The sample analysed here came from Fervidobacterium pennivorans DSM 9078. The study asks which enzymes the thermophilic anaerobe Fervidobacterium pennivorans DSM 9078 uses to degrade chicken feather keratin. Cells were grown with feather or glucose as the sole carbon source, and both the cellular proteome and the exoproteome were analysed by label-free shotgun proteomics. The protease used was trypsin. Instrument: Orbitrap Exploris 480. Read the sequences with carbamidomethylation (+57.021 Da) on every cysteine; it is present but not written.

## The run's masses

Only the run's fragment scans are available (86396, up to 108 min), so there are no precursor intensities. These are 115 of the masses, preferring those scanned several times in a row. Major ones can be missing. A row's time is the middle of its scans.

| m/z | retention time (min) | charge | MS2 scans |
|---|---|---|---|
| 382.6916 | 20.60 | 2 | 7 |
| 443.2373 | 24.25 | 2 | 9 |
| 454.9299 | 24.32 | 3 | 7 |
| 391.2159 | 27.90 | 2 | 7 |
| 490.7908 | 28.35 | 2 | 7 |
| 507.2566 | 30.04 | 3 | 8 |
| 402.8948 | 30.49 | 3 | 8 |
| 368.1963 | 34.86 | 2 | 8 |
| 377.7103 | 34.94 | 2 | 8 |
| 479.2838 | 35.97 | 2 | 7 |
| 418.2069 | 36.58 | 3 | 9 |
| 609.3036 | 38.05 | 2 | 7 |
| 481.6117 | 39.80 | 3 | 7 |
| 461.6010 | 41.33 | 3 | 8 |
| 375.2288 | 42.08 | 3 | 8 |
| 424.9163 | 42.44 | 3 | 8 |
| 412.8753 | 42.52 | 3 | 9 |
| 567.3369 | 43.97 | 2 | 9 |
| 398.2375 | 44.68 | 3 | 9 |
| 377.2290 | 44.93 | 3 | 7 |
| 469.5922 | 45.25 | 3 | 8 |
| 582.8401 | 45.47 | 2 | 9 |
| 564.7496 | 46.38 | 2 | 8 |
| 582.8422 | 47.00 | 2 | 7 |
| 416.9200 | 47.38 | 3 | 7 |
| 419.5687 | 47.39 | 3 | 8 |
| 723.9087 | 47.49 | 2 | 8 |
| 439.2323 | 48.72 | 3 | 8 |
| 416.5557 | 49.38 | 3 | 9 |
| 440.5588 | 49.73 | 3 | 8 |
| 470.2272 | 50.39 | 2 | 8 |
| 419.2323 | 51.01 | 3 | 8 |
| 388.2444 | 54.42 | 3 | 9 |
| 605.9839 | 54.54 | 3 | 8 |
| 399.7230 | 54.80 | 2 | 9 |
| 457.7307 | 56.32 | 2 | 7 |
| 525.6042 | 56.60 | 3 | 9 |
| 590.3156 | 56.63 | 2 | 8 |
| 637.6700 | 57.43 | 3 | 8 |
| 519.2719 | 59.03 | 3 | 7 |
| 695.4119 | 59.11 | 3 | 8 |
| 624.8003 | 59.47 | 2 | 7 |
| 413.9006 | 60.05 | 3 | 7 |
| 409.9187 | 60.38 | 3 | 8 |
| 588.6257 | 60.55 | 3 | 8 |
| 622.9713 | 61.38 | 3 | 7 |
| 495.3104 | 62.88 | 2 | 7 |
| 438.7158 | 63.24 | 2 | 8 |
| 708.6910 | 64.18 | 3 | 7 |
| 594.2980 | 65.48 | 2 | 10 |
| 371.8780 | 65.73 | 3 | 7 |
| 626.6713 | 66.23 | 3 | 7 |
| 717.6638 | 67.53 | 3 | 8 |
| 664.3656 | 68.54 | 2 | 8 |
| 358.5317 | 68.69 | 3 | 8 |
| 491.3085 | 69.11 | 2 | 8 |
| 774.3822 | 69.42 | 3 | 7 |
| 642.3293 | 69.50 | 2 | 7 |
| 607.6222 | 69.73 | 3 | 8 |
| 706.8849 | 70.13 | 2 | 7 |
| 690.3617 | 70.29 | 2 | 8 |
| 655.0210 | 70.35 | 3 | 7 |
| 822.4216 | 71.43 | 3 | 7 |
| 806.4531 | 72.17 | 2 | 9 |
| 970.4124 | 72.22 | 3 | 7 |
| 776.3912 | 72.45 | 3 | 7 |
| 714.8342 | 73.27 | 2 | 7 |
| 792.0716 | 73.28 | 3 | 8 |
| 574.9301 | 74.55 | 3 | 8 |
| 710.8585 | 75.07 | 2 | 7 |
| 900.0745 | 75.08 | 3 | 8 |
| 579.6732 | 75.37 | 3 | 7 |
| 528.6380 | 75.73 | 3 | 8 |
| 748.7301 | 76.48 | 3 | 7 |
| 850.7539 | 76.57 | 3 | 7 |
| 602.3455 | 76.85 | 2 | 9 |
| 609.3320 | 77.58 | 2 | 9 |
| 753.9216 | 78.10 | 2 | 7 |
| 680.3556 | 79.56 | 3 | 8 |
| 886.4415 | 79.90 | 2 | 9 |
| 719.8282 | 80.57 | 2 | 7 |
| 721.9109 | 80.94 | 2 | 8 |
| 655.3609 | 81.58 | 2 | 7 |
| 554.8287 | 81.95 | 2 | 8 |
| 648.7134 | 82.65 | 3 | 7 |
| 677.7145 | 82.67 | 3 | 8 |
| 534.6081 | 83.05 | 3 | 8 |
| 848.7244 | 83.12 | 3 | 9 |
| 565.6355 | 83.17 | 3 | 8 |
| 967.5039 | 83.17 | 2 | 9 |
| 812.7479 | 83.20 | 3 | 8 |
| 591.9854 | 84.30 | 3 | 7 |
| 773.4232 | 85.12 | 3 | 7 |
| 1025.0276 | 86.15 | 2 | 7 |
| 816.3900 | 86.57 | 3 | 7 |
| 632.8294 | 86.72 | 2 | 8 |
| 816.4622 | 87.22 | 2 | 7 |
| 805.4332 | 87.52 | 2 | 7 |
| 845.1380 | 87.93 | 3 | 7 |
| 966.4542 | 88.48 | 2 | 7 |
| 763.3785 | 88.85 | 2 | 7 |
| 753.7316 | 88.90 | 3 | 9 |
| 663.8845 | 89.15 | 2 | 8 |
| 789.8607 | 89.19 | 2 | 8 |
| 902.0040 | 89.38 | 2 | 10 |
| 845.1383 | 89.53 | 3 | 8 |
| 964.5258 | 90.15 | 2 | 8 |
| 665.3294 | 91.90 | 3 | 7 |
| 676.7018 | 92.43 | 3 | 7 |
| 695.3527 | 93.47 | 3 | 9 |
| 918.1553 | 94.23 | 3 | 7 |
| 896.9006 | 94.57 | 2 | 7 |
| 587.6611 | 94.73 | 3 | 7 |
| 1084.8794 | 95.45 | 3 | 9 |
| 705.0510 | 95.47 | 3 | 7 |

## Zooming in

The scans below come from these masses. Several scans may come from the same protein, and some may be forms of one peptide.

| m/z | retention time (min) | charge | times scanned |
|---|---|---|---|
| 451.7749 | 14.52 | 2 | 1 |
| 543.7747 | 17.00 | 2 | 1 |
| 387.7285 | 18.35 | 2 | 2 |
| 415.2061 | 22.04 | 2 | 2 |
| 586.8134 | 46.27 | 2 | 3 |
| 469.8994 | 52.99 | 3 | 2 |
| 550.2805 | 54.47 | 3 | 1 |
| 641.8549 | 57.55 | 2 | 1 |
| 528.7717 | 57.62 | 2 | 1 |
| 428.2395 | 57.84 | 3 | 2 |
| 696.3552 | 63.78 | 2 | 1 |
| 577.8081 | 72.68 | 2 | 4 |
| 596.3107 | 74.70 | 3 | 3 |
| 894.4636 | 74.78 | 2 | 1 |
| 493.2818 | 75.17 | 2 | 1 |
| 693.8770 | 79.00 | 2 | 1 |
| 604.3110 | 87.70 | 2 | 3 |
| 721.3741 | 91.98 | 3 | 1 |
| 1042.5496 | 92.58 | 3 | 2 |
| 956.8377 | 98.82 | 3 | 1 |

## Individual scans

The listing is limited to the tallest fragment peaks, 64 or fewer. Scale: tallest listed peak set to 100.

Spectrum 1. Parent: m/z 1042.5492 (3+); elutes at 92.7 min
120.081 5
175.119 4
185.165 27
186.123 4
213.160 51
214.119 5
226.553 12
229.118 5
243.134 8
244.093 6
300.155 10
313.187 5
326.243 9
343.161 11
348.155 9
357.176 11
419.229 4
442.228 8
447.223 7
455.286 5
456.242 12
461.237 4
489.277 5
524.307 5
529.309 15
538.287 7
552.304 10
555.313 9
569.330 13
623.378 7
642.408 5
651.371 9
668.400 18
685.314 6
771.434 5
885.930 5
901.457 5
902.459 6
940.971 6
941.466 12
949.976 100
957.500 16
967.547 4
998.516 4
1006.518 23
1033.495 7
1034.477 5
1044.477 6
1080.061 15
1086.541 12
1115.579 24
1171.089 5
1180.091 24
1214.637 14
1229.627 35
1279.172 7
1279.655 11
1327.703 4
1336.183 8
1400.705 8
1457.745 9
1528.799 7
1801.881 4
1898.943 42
Labelled peaks:
  529.309 y4
  771.434 y6 +EL
  957.500 y8 +GE
  1086.541 y9 +E
  1214.637 y10 +K
  1528.799 y13 +SNI
  1801.881 y16 +GSE
  901.457 y16²⁺
  1898.943 y17 +P
  949.976 y17²⁺
  1006.518 y18²⁺ +L
  1080.061 y19²⁺ +F
  1115.579 y20²⁺ +A
  1180.091 y21²⁺ +E
  1229.627 y22²⁺ +V
  1279.172 y23²⁺ +V
  1336.183 y24²⁺ +N
  1400.705 y25²⁺ +E
  213.160 b2 +VL
  326.243 b3 +I
  455.286 b4 +E
  569.330 b5 +N
  668.400 b6 +V
  967.547 b9 +VEA
  313.187 y5-NH3²⁺
  442.228 y7-NH3²⁺
  940.971 y17-H2O²⁺
  941.466 y17-NH3²⁺
  1171.089 y21-H2O²⁺
  552.304 b5-NH3
  651.371 b6-NH3
  185.165 a2
  186.123 int. NV-CO
  214.119 int. NV
  229.118 int. VE
  243.134 int. IE
  244.093 int. EN
  300.155 int. VEA
  343.161 int. ENV
  348.155 int. EAF
  357.176 int. IEN
  447.223 int. VEAF
  456.242 int. IENV
  461.237 int. EAFL
  120.081 imm(F)
Possible peptides: {"VLIENVVEAFLPGSESNIKEGEELPREK": 0.50, "VLIENVVEAFLPGSESNLKEGEELPREK": 0.50}
Mass alone cannot separate the I and L versions.

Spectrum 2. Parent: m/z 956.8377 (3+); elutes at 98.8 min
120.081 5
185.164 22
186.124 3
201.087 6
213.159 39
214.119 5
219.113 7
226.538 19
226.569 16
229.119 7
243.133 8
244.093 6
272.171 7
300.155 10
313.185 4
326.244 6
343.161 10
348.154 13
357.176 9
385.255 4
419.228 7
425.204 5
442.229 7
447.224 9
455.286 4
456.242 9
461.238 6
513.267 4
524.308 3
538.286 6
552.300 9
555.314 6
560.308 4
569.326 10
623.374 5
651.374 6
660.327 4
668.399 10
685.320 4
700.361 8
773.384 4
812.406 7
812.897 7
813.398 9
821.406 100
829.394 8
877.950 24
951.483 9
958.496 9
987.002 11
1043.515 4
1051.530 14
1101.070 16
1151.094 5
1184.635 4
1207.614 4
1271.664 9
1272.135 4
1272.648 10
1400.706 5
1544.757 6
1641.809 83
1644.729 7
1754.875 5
Labelled peaks:
  272.171 y2 +PR
  385.255 y3 +L
  700.361 y6 +GEE
  829.394 y7 +E
  1184.635 y10 +NIK
  1271.664 y11 +S
  1400.706 y12 +E
  1544.757 y14 +GS
  1641.809 y15 +P
  821.406 y15²⁺
  1754.875 y16 +L
  877.950 y16²⁺
  951.483 y17²⁺ +F
  987.002 y18²⁺ +A
  1051.530 y19²⁺ +E
  1101.070 y20²⁺ +V
  1207.614 y22²⁺ +NV
  1272.135 y23²⁺ +E
  213.159 b2 +VL
  326.244 b3 +I
  455.286 b4 +E
  569.326 b5 +N
  668.399 b6 +V
  812.406 y15-H2O²⁺
  812.897 y15-NH3²⁺
  552.300 b5-NH3
  651.374 b6-NH3
  185.164 a2
  186.124 int. NV-CO
  201.087 int. EA
  214.119 int. NV
  219.113 int. AF
  229.119 int. VE
  243.133 int. IE
  244.093 int. EN
  300.155 int. VEA
  313.185 int. NVV
  343.161 int. ENV
  348.154 int. EAF
  357.176 int. IEN
  442.229 int. ENVV
  447.224 int. VEAF
  456.242 int. IENV
  461.238 int. EAFL
  120.081 imm(F)
  813.398 y15-NH3²⁺ 13C
Possible peptides: {"VLIENVVEAFLPGSESNIKEGEELPR": 0.50, "VLIENVVEAFLPGSESNLKEGEELPR": 0.50}
Mass alone cannot separate the I and L versions.

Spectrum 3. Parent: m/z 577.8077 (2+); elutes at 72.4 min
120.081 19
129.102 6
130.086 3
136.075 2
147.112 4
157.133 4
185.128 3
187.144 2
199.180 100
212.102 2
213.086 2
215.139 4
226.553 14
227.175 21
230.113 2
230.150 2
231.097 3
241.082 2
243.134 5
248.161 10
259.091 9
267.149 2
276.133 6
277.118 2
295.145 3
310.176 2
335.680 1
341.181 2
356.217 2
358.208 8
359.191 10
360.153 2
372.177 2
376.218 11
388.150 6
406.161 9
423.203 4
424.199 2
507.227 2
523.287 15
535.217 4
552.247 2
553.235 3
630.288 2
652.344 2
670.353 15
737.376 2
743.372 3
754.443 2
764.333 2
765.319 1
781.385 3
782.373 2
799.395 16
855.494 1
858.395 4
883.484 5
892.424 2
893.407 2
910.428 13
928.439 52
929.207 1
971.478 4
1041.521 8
Labelled peaks:
  147.112 y1 +K
  248.161 y2 +T
  376.218 y3 +Q
  523.287 y4 +F
  670.353 y5 +F
  335.680 y5²⁺
  799.395 y6 +E
  928.439 y7 +E
  1041.521 y8 +I
  227.175 b2 +LI
  356.217 b3 +E
  129.102 y1-H2O
  130.086 y1-NH3
  230.150 y2-H2O
  358.208 y3-H2O
  359.191 y3-NH3
  652.344 y5-H2O
  781.385 y6-H2O
  782.373 y6-NH3
  910.428 y7-H2O
  199.180 a2
  212.102 int. QT-H2O
  215.139 int. IE-CO
  230.113 int. QT
  231.097 int. EE-CO
  241.082 int. EE-H2O
  243.134 int. IE
  259.091 int. EE
  267.149 int. FF-CO
  276.133 int. FQ
  277.118 int. EF
  295.145 int. FF
  372.177 int. IEE
  388.150 int. EEF-H2O
  406.161 int. EEF
  423.203 int. FFQ
  552.247 int. EFFQ
  120.081 imm(F)
Possible peptides: {"LIEEFFQTK": 0.99}
Apparently also in the isolation window: LALDIYEYR, charge 2, m/z 578.31; its peaks: b2 185.128, y4 630.288, y5 743.372, y6 858.395, y7 971.478

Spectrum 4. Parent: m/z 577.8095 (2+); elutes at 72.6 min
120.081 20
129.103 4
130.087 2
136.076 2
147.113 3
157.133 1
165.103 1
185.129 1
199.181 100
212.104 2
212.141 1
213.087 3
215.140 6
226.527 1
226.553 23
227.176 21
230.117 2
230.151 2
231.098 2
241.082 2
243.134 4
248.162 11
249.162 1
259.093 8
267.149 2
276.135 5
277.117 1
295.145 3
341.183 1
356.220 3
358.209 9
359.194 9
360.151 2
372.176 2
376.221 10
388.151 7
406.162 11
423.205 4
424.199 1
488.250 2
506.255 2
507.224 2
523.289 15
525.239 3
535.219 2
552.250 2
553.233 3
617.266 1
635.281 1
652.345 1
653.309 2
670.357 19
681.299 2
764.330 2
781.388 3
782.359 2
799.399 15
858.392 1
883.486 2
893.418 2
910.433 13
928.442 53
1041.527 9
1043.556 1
Same precursor as scan 3 and at about the same time. Shared peaks include that scan's y1, y2, y3, y4, y5, y6, y7 and y8.
Labelled peaks:
  147.113 y1 +K
  248.162 y2 +T
  376.221 y3 +Q
  523.289 y4 +F
  670.357 y5 +F
  799.399 y6 +E
  928.442 y7 +E
  1041.527 y8 +I
  227.176 b2 +LI
  356.220 b3 +E
  129.103 y1-H2O
  130.087 y1-NH3
  230.151 y2-H2O
  358.209 y3-H2O
  359.194 y3-NH3
  652.345 y5-H2O
  781.388 y6-H2O
  910.433 y7-H2O
  199.181 a2
  215.140 int. IE-CO
  231.098 int. EE-CO
  241.082 int. EE-H2O
  243.134 int. IE
  259.093 int. EE
  267.149 int. FF-CO
  276.135 int. FQ
  277.117 int. EF
  295.145 int. FF
  372.176 int. IEE
  388.151 int. EEF-H2O
  406.162 int. EEF
  423.205 int. FFQ
  552.250 int. EFFQ
  553.233 int. EEFF
  120.081 imm(F)
Possible peptides: {"LIEEFFQTK": 0.99}

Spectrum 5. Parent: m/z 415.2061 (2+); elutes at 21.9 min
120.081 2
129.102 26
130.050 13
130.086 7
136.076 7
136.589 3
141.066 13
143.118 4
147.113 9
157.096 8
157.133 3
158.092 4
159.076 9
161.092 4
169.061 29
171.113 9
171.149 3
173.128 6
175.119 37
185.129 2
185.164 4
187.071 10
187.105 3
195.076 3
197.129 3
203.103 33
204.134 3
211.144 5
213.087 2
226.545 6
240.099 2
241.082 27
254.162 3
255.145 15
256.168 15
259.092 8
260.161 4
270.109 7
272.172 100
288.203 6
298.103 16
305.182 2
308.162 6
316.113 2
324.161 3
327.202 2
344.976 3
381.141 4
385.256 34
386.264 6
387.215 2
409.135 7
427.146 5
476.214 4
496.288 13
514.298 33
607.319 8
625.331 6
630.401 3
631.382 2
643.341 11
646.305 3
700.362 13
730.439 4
Labelled peaks:
  175.119 y1 +R
  272.172 y2 +P
  385.256 y3 +L
  514.298 y4 +E
  643.341 y5 +E
  700.362 y6 +G
  187.071 b2 +EG
  316.113 b3 +E
  158.092 y1-NH3
  254.162 y2-H2O
  255.145 y2-NH3
  496.288 y4-H2O
  625.331 y5-H2O
  169.061 b2-H2O
  298.103 b3-H2O
  427.146 b4-H2O
  159.076 a2
  211.144 int. LP
  241.082 int. EE-H2O
  259.092 int. EE
Possible peptides: {"EGEELPR": 0.99}

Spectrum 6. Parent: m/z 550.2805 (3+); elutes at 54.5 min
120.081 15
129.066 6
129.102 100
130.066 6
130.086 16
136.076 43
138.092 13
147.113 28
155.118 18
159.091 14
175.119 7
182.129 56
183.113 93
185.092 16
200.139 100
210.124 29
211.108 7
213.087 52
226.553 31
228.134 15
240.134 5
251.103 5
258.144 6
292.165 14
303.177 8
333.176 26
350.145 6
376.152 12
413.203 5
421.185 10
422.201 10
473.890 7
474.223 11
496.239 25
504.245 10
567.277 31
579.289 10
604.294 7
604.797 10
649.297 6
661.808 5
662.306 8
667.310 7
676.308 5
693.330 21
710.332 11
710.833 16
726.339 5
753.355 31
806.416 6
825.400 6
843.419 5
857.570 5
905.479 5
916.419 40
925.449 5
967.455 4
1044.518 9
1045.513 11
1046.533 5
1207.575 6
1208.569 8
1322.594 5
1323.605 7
Labelled peaks:
  175.119 y1 +R
  303.177 y2 +Q
  579.289 y4 +FE
  693.330 y5 +N
  806.416 y6 +I
  905.479 y7 +V
  258.144 b2 +EK
  843.419 b7
  676.308 y5-NH3
  240.134 b2-H2O
  726.339 b6-H2O
  825.400 b7-H2O
  413.203 b7-H2O²⁺
  120.081 imm(F)
Possible peptides: {"EKMHFAVINFEQR": 0.90}
Apparently also in the isolation window: QVPDYKYWAYGEK, charge 3, m/z 549.60; its peaks: y1 147.113, b2 228.134, y3 333.176, y4 496.239, y5 567.277, y6 753.355, y7 916.419, y8 1044.518, y9 1207.575

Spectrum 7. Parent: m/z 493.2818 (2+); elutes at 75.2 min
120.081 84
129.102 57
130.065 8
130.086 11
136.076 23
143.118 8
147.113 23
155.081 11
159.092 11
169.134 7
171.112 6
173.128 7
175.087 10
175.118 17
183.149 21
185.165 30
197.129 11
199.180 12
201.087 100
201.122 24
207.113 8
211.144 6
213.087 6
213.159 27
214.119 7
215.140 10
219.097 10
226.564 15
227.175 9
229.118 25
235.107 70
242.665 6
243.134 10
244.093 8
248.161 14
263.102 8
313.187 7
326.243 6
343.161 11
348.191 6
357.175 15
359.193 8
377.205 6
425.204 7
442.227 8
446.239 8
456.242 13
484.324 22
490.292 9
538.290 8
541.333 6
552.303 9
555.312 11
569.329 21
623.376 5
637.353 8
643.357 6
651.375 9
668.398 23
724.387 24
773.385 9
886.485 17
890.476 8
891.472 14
Labelled peaks:
  219.097 y2 +EA
  886.485 y8
  213.159 b2 +VL
  326.243 b3 +I
  569.329 b5 +EN
  668.398 b6 +V
  201.087 y2-H2O
  552.303 b5-NH3
  651.375 b6-NH3
  185.165 a2
  541.333 a5
  313.187 int. NVV
  343.161 int. ENV
  357.175 int. IEN
  442.227 int. ENVV
  456.242 int. IENV
Possible peptides: {"VLIENVVEA": 0.99}

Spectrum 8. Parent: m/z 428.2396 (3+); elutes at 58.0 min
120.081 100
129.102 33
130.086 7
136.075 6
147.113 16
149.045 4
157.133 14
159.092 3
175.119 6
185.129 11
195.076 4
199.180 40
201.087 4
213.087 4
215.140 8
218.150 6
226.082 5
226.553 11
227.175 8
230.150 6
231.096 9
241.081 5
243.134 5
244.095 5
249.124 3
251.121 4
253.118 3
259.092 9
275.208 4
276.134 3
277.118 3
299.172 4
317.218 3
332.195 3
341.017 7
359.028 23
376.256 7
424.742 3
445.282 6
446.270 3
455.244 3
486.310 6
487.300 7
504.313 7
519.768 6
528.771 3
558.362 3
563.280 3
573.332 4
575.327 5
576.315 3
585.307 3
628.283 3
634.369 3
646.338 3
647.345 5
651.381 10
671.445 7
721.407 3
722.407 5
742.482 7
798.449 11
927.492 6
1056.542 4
Against scan 4, this peptide measures about 128.09 Da heavier. Shared peaks include that scan's b2 and y1. Shifted by that mass: that scan's y2 to 376.256 (y3 here), y3 to 504.313 (y4 here), y4 to 651.381 (y5 here), y5 to 798.449 (y6 here), y6 to 927.492 (y7 here).
Labelled peaks:
  147.113 y1 +K
  275.208 y2 +K
  376.256 y3 +T
  504.313 y4 +Q
  651.381 y5 +F
  798.449 y6 +F
  927.492 y7 +E
  1056.542 y8 +E
  528.771 y8²⁺
  585.307 y9²⁺ +I
  227.175 b2 +LI
  129.102 y1-H2O
  130.086 y1-NH3
  455.244 y7-H2O²⁺
  519.768 y8-H2O²⁺
  199.180 a2
  215.140 int. IE-CO
  230.150 int. TK
  231.096 int. EE-CO
  241.081 int. EE-H2O
  243.134 int. IE
  249.124 int. EF-CO
  259.092 int. EE
  276.134 int. FQ
  277.118 int. EF
  120.081 imm(F)
Possible peptides: {"LIEEFFQTKK": 0.99}
Apparently also in the isolation window: IALLLQGK, charge 2, m/z 428.29; its peaks: b2 185.129, y3 332.195, y5 558.362, y6 671.445, y7 742.482

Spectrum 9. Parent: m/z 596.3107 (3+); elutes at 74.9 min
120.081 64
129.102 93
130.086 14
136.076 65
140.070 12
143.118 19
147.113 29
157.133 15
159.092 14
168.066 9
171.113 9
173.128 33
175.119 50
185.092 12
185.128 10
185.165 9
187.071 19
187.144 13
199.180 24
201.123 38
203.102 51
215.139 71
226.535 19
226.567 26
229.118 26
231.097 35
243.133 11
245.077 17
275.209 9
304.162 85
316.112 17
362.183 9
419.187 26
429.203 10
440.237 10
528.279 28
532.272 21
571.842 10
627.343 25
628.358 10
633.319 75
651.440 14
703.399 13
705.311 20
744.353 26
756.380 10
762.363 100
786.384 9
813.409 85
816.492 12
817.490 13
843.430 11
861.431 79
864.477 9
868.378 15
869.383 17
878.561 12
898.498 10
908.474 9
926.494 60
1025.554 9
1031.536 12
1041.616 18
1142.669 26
Labelled peaks:
  175.119 y1 +R
  304.162 y2 +E
  419.187 y3 +D
  532.272 y4 +I
  633.319 y5 +T
  762.363 y6 +E
  861.431 y7 +V
  1031.536 y9 +GI
  528.279 b5
  627.343 b6 +V
  813.409 b8 +EG
  926.494 b9 +I
  1025.554 b10 +V
  744.353 y6-H2O
  120.081 b2-H2O²⁺
  908.474 b9-H2O
  898.498 a9
  143.118 int. GI-CO
  171.113 int. GI
  187.071 int. EG
  187.144 int. TI-CO
  201.123 int. VE-CO
  203.102 int. ET-CO
  215.139 int. TI
  229.118 int. VE
  231.097 int. ET
  245.077 int. DE
Possible peptides: {"KQGDVVEGIVETIDER": 0.99}

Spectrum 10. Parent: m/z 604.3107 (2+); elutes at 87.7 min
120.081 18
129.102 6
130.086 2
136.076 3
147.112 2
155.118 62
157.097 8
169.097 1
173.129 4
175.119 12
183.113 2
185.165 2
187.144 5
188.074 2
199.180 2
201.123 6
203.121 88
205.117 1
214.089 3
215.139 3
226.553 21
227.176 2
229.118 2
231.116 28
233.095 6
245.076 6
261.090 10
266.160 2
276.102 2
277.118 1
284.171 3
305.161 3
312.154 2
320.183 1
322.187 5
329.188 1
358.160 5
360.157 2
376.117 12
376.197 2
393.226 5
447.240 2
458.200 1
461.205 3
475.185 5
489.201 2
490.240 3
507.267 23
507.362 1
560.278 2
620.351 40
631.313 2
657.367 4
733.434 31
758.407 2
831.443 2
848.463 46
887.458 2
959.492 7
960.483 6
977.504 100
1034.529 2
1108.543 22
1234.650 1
Labelled peaks:
  175.119 y1 +R
  322.187 y2 +F
  393.226 y3 +A
  507.267 y4 +N
  620.351 y5 +L
  733.434 y6 +I
  848.463 y7 +D
  977.504 y8 +E
  1108.543 y9 +M
  231.116 b2 +VM
  360.157 b3 +E
  475.185 b4 +D
  305.161 y2-NH3
  376.197 y3-NH3
  490.240 y4-NH3
  831.443 y7-NH3
  959.492 y8-H2O
  960.483 y8-NH3
  203.121 a2
  199.180 int. IL-CO
  201.123 int. DI-CO
  227.176 int. IL
  229.118 int. DI
  233.095 int. ME-CO
  245.076 int. ED
  261.090 int. ME
  358.160 int. EDI
  376.117 int. MED
  489.201 int. MEDI
  120.081 imm(F)
Possible peptides: {"VMEDILNAFR": 0.99}

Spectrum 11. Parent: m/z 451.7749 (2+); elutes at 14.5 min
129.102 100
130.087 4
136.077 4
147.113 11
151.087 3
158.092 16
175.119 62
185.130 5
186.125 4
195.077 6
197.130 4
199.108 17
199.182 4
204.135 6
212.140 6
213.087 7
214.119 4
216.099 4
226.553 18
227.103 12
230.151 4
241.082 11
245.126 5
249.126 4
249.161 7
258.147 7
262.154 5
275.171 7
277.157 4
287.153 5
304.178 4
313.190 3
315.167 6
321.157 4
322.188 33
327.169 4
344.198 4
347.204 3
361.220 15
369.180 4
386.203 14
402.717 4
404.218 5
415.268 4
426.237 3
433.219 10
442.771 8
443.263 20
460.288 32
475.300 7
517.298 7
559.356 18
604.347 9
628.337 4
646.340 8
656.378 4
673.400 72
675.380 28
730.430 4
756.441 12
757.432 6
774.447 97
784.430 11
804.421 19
Labelled peaks:
  175.119 y1 +R
  262.154 y2 +S
  361.220 y3 +V
  460.288 y4 +V
  559.356 y5 +V
  673.400 y6 +N
  774.447 y7 +T
  230.151 b2 +KT
  443.263 b4 +NV
  158.092 y1-NH3
  245.126 y2-NH3
  656.378 y6-NH3
  756.441 y7-H2O
  212.140 b2-H2O
  327.169 b3-NH3
  426.237 b4-NH3
  415.268 a4
  442.771 p-H2O²⁺
  186.125 int. NV-CO
  214.119 int. NV
  216.099 int. TN
  313.190 int. NVV
  315.167 int. TNV
Possible peptides: {"KTNVVVSR": 0.99}

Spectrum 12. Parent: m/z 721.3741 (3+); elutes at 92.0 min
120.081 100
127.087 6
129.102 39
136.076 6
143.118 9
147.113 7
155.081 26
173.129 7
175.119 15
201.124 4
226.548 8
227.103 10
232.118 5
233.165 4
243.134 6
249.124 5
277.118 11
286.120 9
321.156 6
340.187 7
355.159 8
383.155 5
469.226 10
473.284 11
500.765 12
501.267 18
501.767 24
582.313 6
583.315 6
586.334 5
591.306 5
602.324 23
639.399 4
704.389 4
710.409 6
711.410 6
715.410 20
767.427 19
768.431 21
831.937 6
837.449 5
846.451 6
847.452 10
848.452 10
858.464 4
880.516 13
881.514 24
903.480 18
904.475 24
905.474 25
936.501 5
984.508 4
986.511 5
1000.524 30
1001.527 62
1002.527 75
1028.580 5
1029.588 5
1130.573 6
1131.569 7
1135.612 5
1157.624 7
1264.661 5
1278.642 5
Labelled peaks:
  147.113 y1 +K
  1135.612 y10
  1264.661 y11 +E
  767.427 y14²⁺ +GIV
  831.937 y15²⁺ +E
  129.102 y1-H2O
  903.480 y8-H2O
  383.155 b4-NH3
  120.081 imm(F)
Possible peptides: {"QGDVVEGIVETIDERGAFVK as its M+1 isotope": 0.60}

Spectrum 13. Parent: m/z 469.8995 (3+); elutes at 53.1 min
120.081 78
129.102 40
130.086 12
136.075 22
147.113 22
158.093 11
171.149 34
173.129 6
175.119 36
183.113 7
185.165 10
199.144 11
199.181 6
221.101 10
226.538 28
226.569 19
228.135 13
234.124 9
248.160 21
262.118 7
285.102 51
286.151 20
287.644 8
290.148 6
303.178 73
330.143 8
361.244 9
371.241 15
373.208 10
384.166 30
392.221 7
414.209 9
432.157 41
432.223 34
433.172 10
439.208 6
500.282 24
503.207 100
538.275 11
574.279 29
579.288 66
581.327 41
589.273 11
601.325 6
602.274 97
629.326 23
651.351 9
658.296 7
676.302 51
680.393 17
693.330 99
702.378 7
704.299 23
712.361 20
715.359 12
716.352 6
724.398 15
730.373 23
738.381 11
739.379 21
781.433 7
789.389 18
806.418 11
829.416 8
Compared with scan 6, the neutral mass is about 241.14 Da lighter. Shared peaks include that scan's y1, y2, y4, y5 and y6. Shifted by that mass: that scan's b7 to 602.274 (b5 here).
Labelled peaks:
  175.119 y1 +R
  303.178 y2 +Q
  432.223 y3 +E
  579.288 y4 +F
  290.148 y4²⁺
  693.330 y5 +N
  806.418 y6 +I
  285.102 b2 +M[+15.9949]H
  503.207 b4 +FA
  602.274 b5 +V
  715.359 b6 +I
  158.093 y1-NH3
  286.151 y2-NH3
  414.209 y3-H2O
  676.302 y5-NH3
  789.389 y6-NH3
  221.101 b2-CH4SO
  439.208 b4-CH4SO
  538.275 b5-CH4SO
  574.279 a5
  228.135 int. IN
  234.124 int. NF-CO
  262.118 int. NF
  120.081 imm(F)
Possible peptides: {"M[+15.9949]HFAVINFEQR": 0.99}
Apparently also in the isolation window: RTLEETVGYLTK, charge 3, m/z 470.59; its peaks: y1 147.113, y2 248.160, y3 361.244, b3 371.241, b4 500.282, y5 581.327, b5 629.326, y6 680.393, b6 730.373

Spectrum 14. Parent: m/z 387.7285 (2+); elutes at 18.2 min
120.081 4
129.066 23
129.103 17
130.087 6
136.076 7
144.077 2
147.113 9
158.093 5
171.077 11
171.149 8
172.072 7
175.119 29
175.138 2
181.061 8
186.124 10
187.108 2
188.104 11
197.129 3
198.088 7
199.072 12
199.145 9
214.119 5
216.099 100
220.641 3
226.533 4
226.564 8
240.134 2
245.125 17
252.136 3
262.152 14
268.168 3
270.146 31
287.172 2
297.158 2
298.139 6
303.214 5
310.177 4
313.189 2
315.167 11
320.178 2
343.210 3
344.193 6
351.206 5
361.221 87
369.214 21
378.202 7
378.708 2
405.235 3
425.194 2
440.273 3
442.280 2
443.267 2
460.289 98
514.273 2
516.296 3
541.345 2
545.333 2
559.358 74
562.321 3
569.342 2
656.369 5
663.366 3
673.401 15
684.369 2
Compared with scan 11, this peptide measures about 128.09 Da lighter. Recurring here: that scan's y1, y2, y3, y4, y5 and y6. Moved by the same mass: that scan's b4 to 315.167 (b3 here).
Labelled peaks:
  175.119 y1 +R
  262.152 y2 +S
  361.221 y3 +V
  460.289 y4 +V
  559.358 y5 +V
  673.401 y6 +N
  216.099 b2 +TN
  315.167 b3 +V
  158.093 y1-NH3
  245.125 y2-NH3
  343.210 y3-H2O
  344.193 y3-NH3
  442.280 y4-H2O
  443.267 y4-NH3
  541.345 y5-H2O
  656.369 y6-NH3
  198.088 b2-H2O
  199.072 b2-NH3
  297.158 b3-H2O
  298.139 b3-NH3
  188.104 a2
  287.172 a3
  171.149 int. VV-CO
  186.124 int. NV-CO
  187.108 int. VS
  199.145 int. VV
  214.119 int. NV
  313.189 int. NVV
Possible peptides: {"TNVVVSR": 0.99}

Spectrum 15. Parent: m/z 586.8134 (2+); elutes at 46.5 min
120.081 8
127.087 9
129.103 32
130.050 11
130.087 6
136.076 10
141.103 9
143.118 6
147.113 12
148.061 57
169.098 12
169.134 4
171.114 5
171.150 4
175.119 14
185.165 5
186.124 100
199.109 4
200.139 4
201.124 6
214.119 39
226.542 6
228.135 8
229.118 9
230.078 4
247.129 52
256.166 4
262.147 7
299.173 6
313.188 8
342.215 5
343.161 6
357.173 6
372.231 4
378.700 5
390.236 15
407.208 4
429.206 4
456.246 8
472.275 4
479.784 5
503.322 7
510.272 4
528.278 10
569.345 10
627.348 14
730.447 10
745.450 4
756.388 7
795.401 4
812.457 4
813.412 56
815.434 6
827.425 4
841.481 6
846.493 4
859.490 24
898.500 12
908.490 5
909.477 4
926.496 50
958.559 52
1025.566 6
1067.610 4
Compared with scan 9, this peptide measures about 614.30 Da lighter. Recurring here: scan 9's b5, b6, b8, b9 and b10. Moved by the same mass: scan 9's y6 to 148.061 (y1 here), y7 to 247.129 (y2 here).
Labelled peaks:
  148.061 y1 +E
  247.129 y2 +V
  429.206 b4
  528.278 b5 +V
  627.348 b6 +V
  756.388 b7 +E
  378.700 b7²⁺
  813.412 b8 +G
  407.208 b8²⁺
  926.496 b9 +I
  1025.566 b10 +V
  130.050 y1-H2O
  229.118 y2-H2O
  510.272 b5-H2O
  795.401 b8-H2O
  908.490 b9-H2O
  909.477 b9-NH3
  898.500 a9
Possible peptides: {"KQGDVVEGIVE": 0.99}

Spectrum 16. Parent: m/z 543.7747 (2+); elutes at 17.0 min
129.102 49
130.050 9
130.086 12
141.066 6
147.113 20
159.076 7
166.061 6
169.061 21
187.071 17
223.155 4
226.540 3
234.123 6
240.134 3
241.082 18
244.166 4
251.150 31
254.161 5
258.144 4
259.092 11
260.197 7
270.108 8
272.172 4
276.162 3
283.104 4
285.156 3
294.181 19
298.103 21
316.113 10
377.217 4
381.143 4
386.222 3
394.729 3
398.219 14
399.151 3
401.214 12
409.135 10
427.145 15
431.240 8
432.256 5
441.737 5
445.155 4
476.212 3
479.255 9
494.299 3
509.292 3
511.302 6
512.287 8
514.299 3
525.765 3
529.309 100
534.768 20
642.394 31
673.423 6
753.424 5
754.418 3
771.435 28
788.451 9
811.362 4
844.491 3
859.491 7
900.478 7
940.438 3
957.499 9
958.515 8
Relative to scan 5, this peptide measures about 257.14 Da heavier. Shared peaks include scan 5's b2 and b3. Moved by the same mass: that scan's y1 to 432.256 (y3 here), y2 to 529.309 (y4 here), y3 to 642.394 (y5 here), y4 to 771.435 (y6 here), y5 to 900.478 (y7 here).
Labelled peaks:
  147.113 y1 +K
  432.256 y3 +RE
  529.309 y4 +P
  642.394 y5 +L
  771.435 y6 +E
  386.222 y6²⁺
  900.478 y7 +E
  957.499 y8 +G
  479.255 y8²⁺
  187.071 b2 +EG
  316.113 b3 +E
  445.155 b4 +E
  940.438 b8
  129.102 y1-H2O
  130.086 y1-NH3
  258.144 y2-H2O
  511.302 y4-H2O
  512.287 y4-NH3
  753.424 y6-H2O
  377.217 y6-H2O²⁺
  441.737 y7-H2O²⁺
  169.061 b2-H2O
  298.103 b3-H2O
  427.145 b4-H2O
  159.076 a2
  534.768 p-H2O²⁺
  241.082 int. EE-H2O
  254.161 int. PR
  259.092 int. EE
Possible peptides: {"EGEELPREK": 0.99}

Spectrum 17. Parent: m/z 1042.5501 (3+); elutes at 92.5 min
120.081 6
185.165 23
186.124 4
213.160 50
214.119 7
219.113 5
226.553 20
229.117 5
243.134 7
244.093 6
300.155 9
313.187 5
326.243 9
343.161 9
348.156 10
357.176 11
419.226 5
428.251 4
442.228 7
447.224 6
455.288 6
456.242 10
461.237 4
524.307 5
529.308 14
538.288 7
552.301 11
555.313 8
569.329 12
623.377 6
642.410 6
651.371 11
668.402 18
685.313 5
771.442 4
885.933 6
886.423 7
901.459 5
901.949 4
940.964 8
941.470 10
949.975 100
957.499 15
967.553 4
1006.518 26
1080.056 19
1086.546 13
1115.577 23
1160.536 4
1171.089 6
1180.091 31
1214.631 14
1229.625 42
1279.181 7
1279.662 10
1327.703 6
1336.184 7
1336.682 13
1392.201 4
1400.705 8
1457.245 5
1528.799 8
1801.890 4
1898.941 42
Labelled peaks:
  529.308 y4
  771.442 y6 +EL
  957.499 y8 +GE
  1086.546 y9 +E
  1214.631 y10 +K
  1528.799 y13 +SNI
  1801.890 y16 +GSE
  901.459 y16²⁺
  1898.941 y17 +P
  949.975 y17²⁺
  1006.518 y18²⁺ +L
  1080.056 y19²⁺ +F
  1115.577 y20²⁺ +A
  1180.091 y21²⁺ +E
  1229.625 y22²⁺ +V
  1336.184 y24²⁺ +NV
  1400.705 y25²⁺ +E
  1457.245 y26²⁺ +I
  213.160 b2 +VL
  326.243 b3 +I
  455.288 b4 +E
  569.329 b5 +N
  668.402 b6 +V
  967.553 b9 +VEA
  313.187 y5-NH3²⁺
  442.228 y7-NH3²⁺
  940.964 y17-H2O²⁺
  941.470 y17-NH3²⁺
  1171.089 y21-H2O²⁺
  1392.201 y25-NH3²⁺
  552.301 b5-NH3
  651.371 b6-NH3
  185.165 a2
  186.124 int. NV-CO
  214.119 int. NV
  219.113 int. AF
  229.117 int. VE
  243.134 int. IE
  244.093 int. EN
  300.155 int. VEA
  343.161 int. ENV
  348.156 int. EAF
  357.176 int. IEN
  428.251 int. IKEG
  447.224 int. VEAF
  456.242 int. IENV
  461.237 int. EAFL
  120.081 imm(F)
  1336.682 y24²⁺ 13C
Possible peptides: {"VLIENVVEAFLPGSESNIKEGEELPREK": 0.50, "VLIENVVEAFLPGSESNLKEGEELPREK": 0.50}
Mass alone cannot separate the I and L versions.

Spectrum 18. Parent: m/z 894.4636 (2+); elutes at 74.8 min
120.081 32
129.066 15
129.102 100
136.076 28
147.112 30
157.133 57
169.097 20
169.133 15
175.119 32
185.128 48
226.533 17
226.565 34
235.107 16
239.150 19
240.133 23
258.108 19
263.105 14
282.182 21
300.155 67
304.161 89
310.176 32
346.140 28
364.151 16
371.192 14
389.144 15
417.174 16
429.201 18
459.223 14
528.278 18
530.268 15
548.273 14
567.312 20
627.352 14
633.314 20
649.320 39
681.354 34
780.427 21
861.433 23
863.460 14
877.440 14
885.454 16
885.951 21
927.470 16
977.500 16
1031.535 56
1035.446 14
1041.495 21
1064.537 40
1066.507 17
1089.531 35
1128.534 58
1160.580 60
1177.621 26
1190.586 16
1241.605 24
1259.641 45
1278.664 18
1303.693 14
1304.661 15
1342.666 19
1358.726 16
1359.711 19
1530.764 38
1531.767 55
Labelled peaks:
  175.119 y1 +R
  304.161 y2 +E
  633.314 y5 +TID
  861.433 y7 +VE
  1031.535 y9 +GI
  1160.580 y10 +E
  1259.641 y11 +V
  1358.726 y12 +V
  1530.764 y14 +GD
  528.278 b5
  627.352 b6 +V
  239.150 b2-H2O
  240.133 b2-NH3
  885.454 p-NH3²⁺
  300.155 int. EGI
  371.192 int. GDVV
  885.951 p-NH3²⁺ 13C
  1531.767 y14 13C
Possible peptides: {"KQGDVVEGIVETIDER as its M+1 isotope": 0.99}

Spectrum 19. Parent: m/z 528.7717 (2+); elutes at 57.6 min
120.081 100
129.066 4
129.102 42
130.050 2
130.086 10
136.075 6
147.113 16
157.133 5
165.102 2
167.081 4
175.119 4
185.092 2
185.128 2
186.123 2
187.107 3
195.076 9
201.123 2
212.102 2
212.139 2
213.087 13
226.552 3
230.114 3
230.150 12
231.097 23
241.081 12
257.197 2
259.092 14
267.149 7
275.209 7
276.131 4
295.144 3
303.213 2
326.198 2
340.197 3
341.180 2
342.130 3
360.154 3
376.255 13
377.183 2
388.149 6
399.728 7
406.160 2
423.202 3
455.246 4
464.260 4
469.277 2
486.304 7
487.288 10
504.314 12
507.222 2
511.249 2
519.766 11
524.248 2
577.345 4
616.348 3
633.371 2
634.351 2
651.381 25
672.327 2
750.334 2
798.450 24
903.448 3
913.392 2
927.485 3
Compared with scan 8, the neutral mass is about 226.17 Da lighter. Recurring here: scan 8's y1, y2, y3, y4, y5, y6 and y7.
Labelled peaks:
  147.113 y1 +K
  275.209 y2 +K
  376.255 y3 +T
  504.314 y4 +Q
  651.381 y5 +F
  326.198 y5²⁺
  798.450 y6 +F
  399.728 y6²⁺
  927.485 y7 +E
  259.092 b2 +EE
  406.160 b3 +F
  129.102 y1-H2O
  130.086 y1-NH3
  257.197 y2-H2O
  486.304 y4-H2O
  487.288 y4-NH3
  633.371 y5-H2O
  634.351 y5-NH3
  455.246 y7-H2O²⁺
  241.081 b2-H2O
  388.149 b3-H2O
  231.097 a2
  519.766 p-H2O²⁺
  212.102 int. QT-H2O
  212.139 int. TK-H2O
  230.114 int. QT
  230.150 int. TK
  267.149 int. FF-CO
  295.144 int. FF
  377.183 int. FQT
  423.202 int. FFQ
  524.248 int. FFQT
  120.081 imm(F)
Possible peptides: {"EEFFQTKK": 0.99}

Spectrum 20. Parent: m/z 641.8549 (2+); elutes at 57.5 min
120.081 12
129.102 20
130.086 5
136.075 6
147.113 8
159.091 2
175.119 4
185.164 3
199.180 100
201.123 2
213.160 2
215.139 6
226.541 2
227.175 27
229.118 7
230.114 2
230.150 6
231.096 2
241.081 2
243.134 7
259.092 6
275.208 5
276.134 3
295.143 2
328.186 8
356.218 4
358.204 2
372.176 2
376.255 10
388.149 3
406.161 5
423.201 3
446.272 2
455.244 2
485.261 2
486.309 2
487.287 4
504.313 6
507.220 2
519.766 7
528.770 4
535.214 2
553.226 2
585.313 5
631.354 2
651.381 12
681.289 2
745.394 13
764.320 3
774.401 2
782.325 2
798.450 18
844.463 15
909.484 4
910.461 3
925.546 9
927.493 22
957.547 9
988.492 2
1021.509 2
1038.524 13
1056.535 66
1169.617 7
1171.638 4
Same neutral mass as scan 8, at another charge and at about the same time. Recurring here: that scan's y3, y4, y5, y6, y7, y8, y8²⁺ and y9²⁺.
Labelled peaks:
  147.113 y1 +K
  275.208 y2 +K
  376.255 y3 +T
  504.313 y4 +Q
  651.381 y5 +F
  798.450 y6 +F
  927.493 y7 +E
  1056.535 y8 +E
  528.770 y8²⁺
  1169.617 y9 +I
  585.313 y9²⁺
  227.175 b2 +LI
  356.218 b3 +E
  485.261 b4 +E
  129.102 y1-H2O
  130.086 y1-NH3
  487.287 y4-NH3
  909.484 y7-H2O
  910.461 y7-NH3
  455.244 y7-H2O²⁺
  1038.524 y8-H2O
  519.766 y8-H2O²⁺
  199.180 a2
  215.139 int. IE-CO
  230.114 int. QT
  230.150 int. TK
  231.096 int. EE-CO
  241.081 int. EE-H2O
  243.134 int. IE
  259.092 int. EE
  276.134 int. FQ
  295.143 int. FF
  372.176 int. IEE
  388.149 int. EEF-H2O
  406.161 int. EEF
  423.201 int. FFQ
  553.226 int. EEFF
  120.081 imm(F)
Possible peptides: {"LIEEFFQTKK": 0.99}

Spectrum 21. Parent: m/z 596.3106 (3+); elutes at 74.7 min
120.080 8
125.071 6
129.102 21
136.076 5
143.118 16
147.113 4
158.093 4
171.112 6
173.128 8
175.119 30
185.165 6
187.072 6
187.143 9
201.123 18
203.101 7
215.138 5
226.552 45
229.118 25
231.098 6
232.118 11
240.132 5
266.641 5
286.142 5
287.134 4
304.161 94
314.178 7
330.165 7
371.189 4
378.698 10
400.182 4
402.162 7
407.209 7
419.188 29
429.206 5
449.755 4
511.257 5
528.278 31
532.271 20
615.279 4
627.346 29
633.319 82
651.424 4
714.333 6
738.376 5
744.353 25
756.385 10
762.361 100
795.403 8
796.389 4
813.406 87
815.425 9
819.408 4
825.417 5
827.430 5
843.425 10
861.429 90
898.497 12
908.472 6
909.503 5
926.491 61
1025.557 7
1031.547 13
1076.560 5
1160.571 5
The same precursor as scan 9 and at about the same time. Shared peaks include scan 9's y1, y2, y3, y4, y5, y6, y7 and y9.
Labelled peaks:
  175.119 y1 +R
  304.161 y2 +E
  419.188 y3 +D
  532.271 y4 +I
  266.641 y4²⁺
  633.319 y5 +T
  762.361 y6 +E
  861.429 y7 +V
  1031.547 y9 +GI
  1160.571 y10 +E
  314.178 b3 +KQG
  429.206 b4 +D
  528.278 b5 +V
  627.346 b6 +V
  756.385 b7 +E
  378.698 b7²⁺
  813.406 b8 +G
  407.209 b8²⁺
  926.491 b9 +I
  1025.557 b10 +V
  158.093 y1-NH3
  287.134 y2-NH3
  402.162 y3-NH3
  744.353 y6-H2O
  843.425 y7-H2O
  240.132 b2-NH3
  120.080 b2-H2O²⁺
  511.257 b5-NH3
  738.376 b7-H2O
  795.403 b8-H2O
  796.389 b8-NH3
  908.472 b9-H2O
  898.497 a9
  143.118 int. GI-CO
  171.112 int. GI
  187.072 int. EG
  187.143 int. TI-CO
  201.123 int. VE-CO
  203.101 int. ET-CO
  215.138 int. TI
  229.118 int. VE
  231.098 int. ET
  330.165 int. VET
  400.182 int. QGDV
Possible peptides: {"KQGDVVEGIVETIDER": 0.99}

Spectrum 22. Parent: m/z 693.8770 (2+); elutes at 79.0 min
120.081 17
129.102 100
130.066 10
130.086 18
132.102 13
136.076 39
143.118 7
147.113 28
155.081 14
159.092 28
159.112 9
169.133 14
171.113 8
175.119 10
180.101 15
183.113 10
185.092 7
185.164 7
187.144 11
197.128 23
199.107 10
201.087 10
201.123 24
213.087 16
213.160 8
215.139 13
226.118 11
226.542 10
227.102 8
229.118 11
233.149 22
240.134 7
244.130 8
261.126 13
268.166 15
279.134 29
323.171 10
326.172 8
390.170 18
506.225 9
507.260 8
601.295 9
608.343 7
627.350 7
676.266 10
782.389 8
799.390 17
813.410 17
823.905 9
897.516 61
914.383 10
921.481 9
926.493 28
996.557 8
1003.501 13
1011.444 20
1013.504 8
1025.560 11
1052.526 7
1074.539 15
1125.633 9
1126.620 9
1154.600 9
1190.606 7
Against scan 15, the neutral mass is about 214.13 Da heavier. The peaks in common include that scan's b6, b8, b9 and b10.
Labelled peaks:
  132.102 y1 +I
  233.149 y2 +T
  627.350 b6
  813.410 b8 +EG
  926.493 b9 +I
  1025.560 b10 +V
  1154.600 b11 +E
  215.139 y2-H2O
  240.134 b2-NH3
Possible peptides: {"KQGDVVEGIVETI": 0.90}

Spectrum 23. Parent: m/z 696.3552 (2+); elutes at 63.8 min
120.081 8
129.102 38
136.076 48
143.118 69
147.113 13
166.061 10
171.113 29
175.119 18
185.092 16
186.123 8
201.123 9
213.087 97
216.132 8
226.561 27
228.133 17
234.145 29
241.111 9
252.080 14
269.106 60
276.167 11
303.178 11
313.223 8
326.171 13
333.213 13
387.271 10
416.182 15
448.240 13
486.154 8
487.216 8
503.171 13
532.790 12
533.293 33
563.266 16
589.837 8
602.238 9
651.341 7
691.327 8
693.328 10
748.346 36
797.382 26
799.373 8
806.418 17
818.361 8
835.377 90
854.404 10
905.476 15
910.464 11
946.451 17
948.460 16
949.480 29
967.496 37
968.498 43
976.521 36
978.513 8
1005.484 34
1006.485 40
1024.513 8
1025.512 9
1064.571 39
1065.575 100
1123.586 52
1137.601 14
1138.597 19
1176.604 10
Compared with scan 13, this peptide measures about 15.98 Da lighter. Shared peaks include that scan's y1, y2, y5 and y6. Shifted by that mass: that scan's b4 to 487.216.
Labelled peaks:
  175.119 y1 +R
  303.178 y2 +Q
  693.328 y5 +NFE
  806.418 y6 +I
  905.476 y7 +V
  976.521 y8 +A
  1123.586 y9 +F
  269.106 b2 +MH
  416.182 b3 +F
  487.216 b4 +A
  241.111 a2
  120.081 imm(F)
Possible peptides: {"MHFAVINFEQR": 0.90}

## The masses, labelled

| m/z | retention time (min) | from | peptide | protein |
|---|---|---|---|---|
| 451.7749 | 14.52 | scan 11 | KTNVVVSR | (E)-4-hydroxy-3-methyl-but-2-enyl pyrophosphate reductase (H9UEJ1) |
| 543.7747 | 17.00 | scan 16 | EGEELPREK | (E)-4-hydroxy-3-methyl-but-2-enyl pyrophosphate reductase (H9UEJ1) |
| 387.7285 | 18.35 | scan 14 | TNVVVSR | (E)-4-hydroxy-3-methyl-but-2-enyl pyrophosphate reductase (H9UEJ1) |
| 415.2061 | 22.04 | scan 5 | EGEELPR | (E)-4-hydroxy-3-methyl-but-2-enyl pyrophosphate reductase (H9UEJ1) |
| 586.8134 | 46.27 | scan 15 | KQGDVVEGIVE | (E)-4-hydroxy-3-methyl-but-2-enyl pyrophosphate reductase (H9UEJ1) |
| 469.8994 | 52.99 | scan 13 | M[+15.9949]HFAVINFEQR | (E)-4-hydroxy-3-methyl-but-2-enyl pyrophosphate reductase (H9UEJ1) |
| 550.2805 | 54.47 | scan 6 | EKMHFAVINFEQR | (E)-4-hydroxy-3-methyl-but-2-enyl pyrophosphate reductase (H9UEJ1) |
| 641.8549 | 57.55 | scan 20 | LIEEFFQTKK | (E)-4-hydroxy-3-methyl-but-2-enyl pyrophosphate reductase (H9UEJ1) |
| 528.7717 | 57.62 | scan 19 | EEFFQTKK | (E)-4-hydroxy-3-methyl-but-2-enyl pyrophosphate reductase (H9UEJ1) |
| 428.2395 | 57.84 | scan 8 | LIEEFFQTKK | (E)-4-hydroxy-3-methyl-but-2-enyl pyrophosphate reductase (H9UEJ1) |
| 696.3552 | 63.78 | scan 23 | MHFAVINFEQR | (E)-4-hydroxy-3-methyl-but-2-enyl pyrophosphate reductase (H9UEJ1) |
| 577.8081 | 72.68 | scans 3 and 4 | LIEEFFQTK | (E)-4-hydroxy-3-methyl-but-2-enyl pyrophosphate reductase (H9UEJ1) |
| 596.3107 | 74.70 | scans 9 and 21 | KQGDVVEGIVETIDER | (E)-4-hydroxy-3-methyl-but-2-enyl pyrophosphate reductase (H9UEJ1) |
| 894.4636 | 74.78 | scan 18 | KQGDVVEGIVETIDER as its M+1 isotope | (E)-4-hydroxy-3-methyl-but-2-enyl pyrophosphate reductase (H9UEJ1) |
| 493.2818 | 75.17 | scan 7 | VLIENVVEA | (E)-4-hydroxy-3-methyl-but-2-enyl pyrophosphate reductase (H9UEJ1) |
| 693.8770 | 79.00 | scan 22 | KQGDVVEGIVETI | (E)-4-hydroxy-3-methyl-but-2-enyl pyrophosphate reductase (H9UEJ1) |
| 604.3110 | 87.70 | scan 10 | VMEDILNAFR | (E)-4-hydroxy-3-methyl-but-2-enyl pyrophosphate reductase (H9UEJ1) |
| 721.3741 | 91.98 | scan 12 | QGDVVEGIVETIDERGAFVK as its M+1 isotope (uncertain) | (E)-4-hydroxy-3-methyl-but-2-enyl pyrophosphate reductase (H9UEJ1), if the peptide is right |
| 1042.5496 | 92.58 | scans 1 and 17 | VLIENVVEAFLPGSESNIKEGEELPREK (I or L uncertain) | (E)-4-hydroxy-3-methyl-but-2-enyl pyrophosphate reductase (H9UEJ1) |
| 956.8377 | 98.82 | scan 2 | VLIENVVEAFLPGSESNIKEGEELPR (I or L uncertain) | (E)-4-hydroxy-3-methyl-but-2-enyl pyrophosphate reductase (H9UEJ1) |

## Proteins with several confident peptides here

- Scans 1, 2, 3, 4, 5, 6, 7, 8, 9, 10, 11, 13, 14, 15, 16, 17, 18, 19, 20, 21, 22 and 23: 16 peptides of (E)-4-hydroxy-3-methyl-but-2-enyl pyrophosphate reductase (Ferpe_1885, H9UEJ1). These scans cover residues 407-416, 435-473, 476-483 and 490-514 of its 865 residues. Scan 12 may belong here too.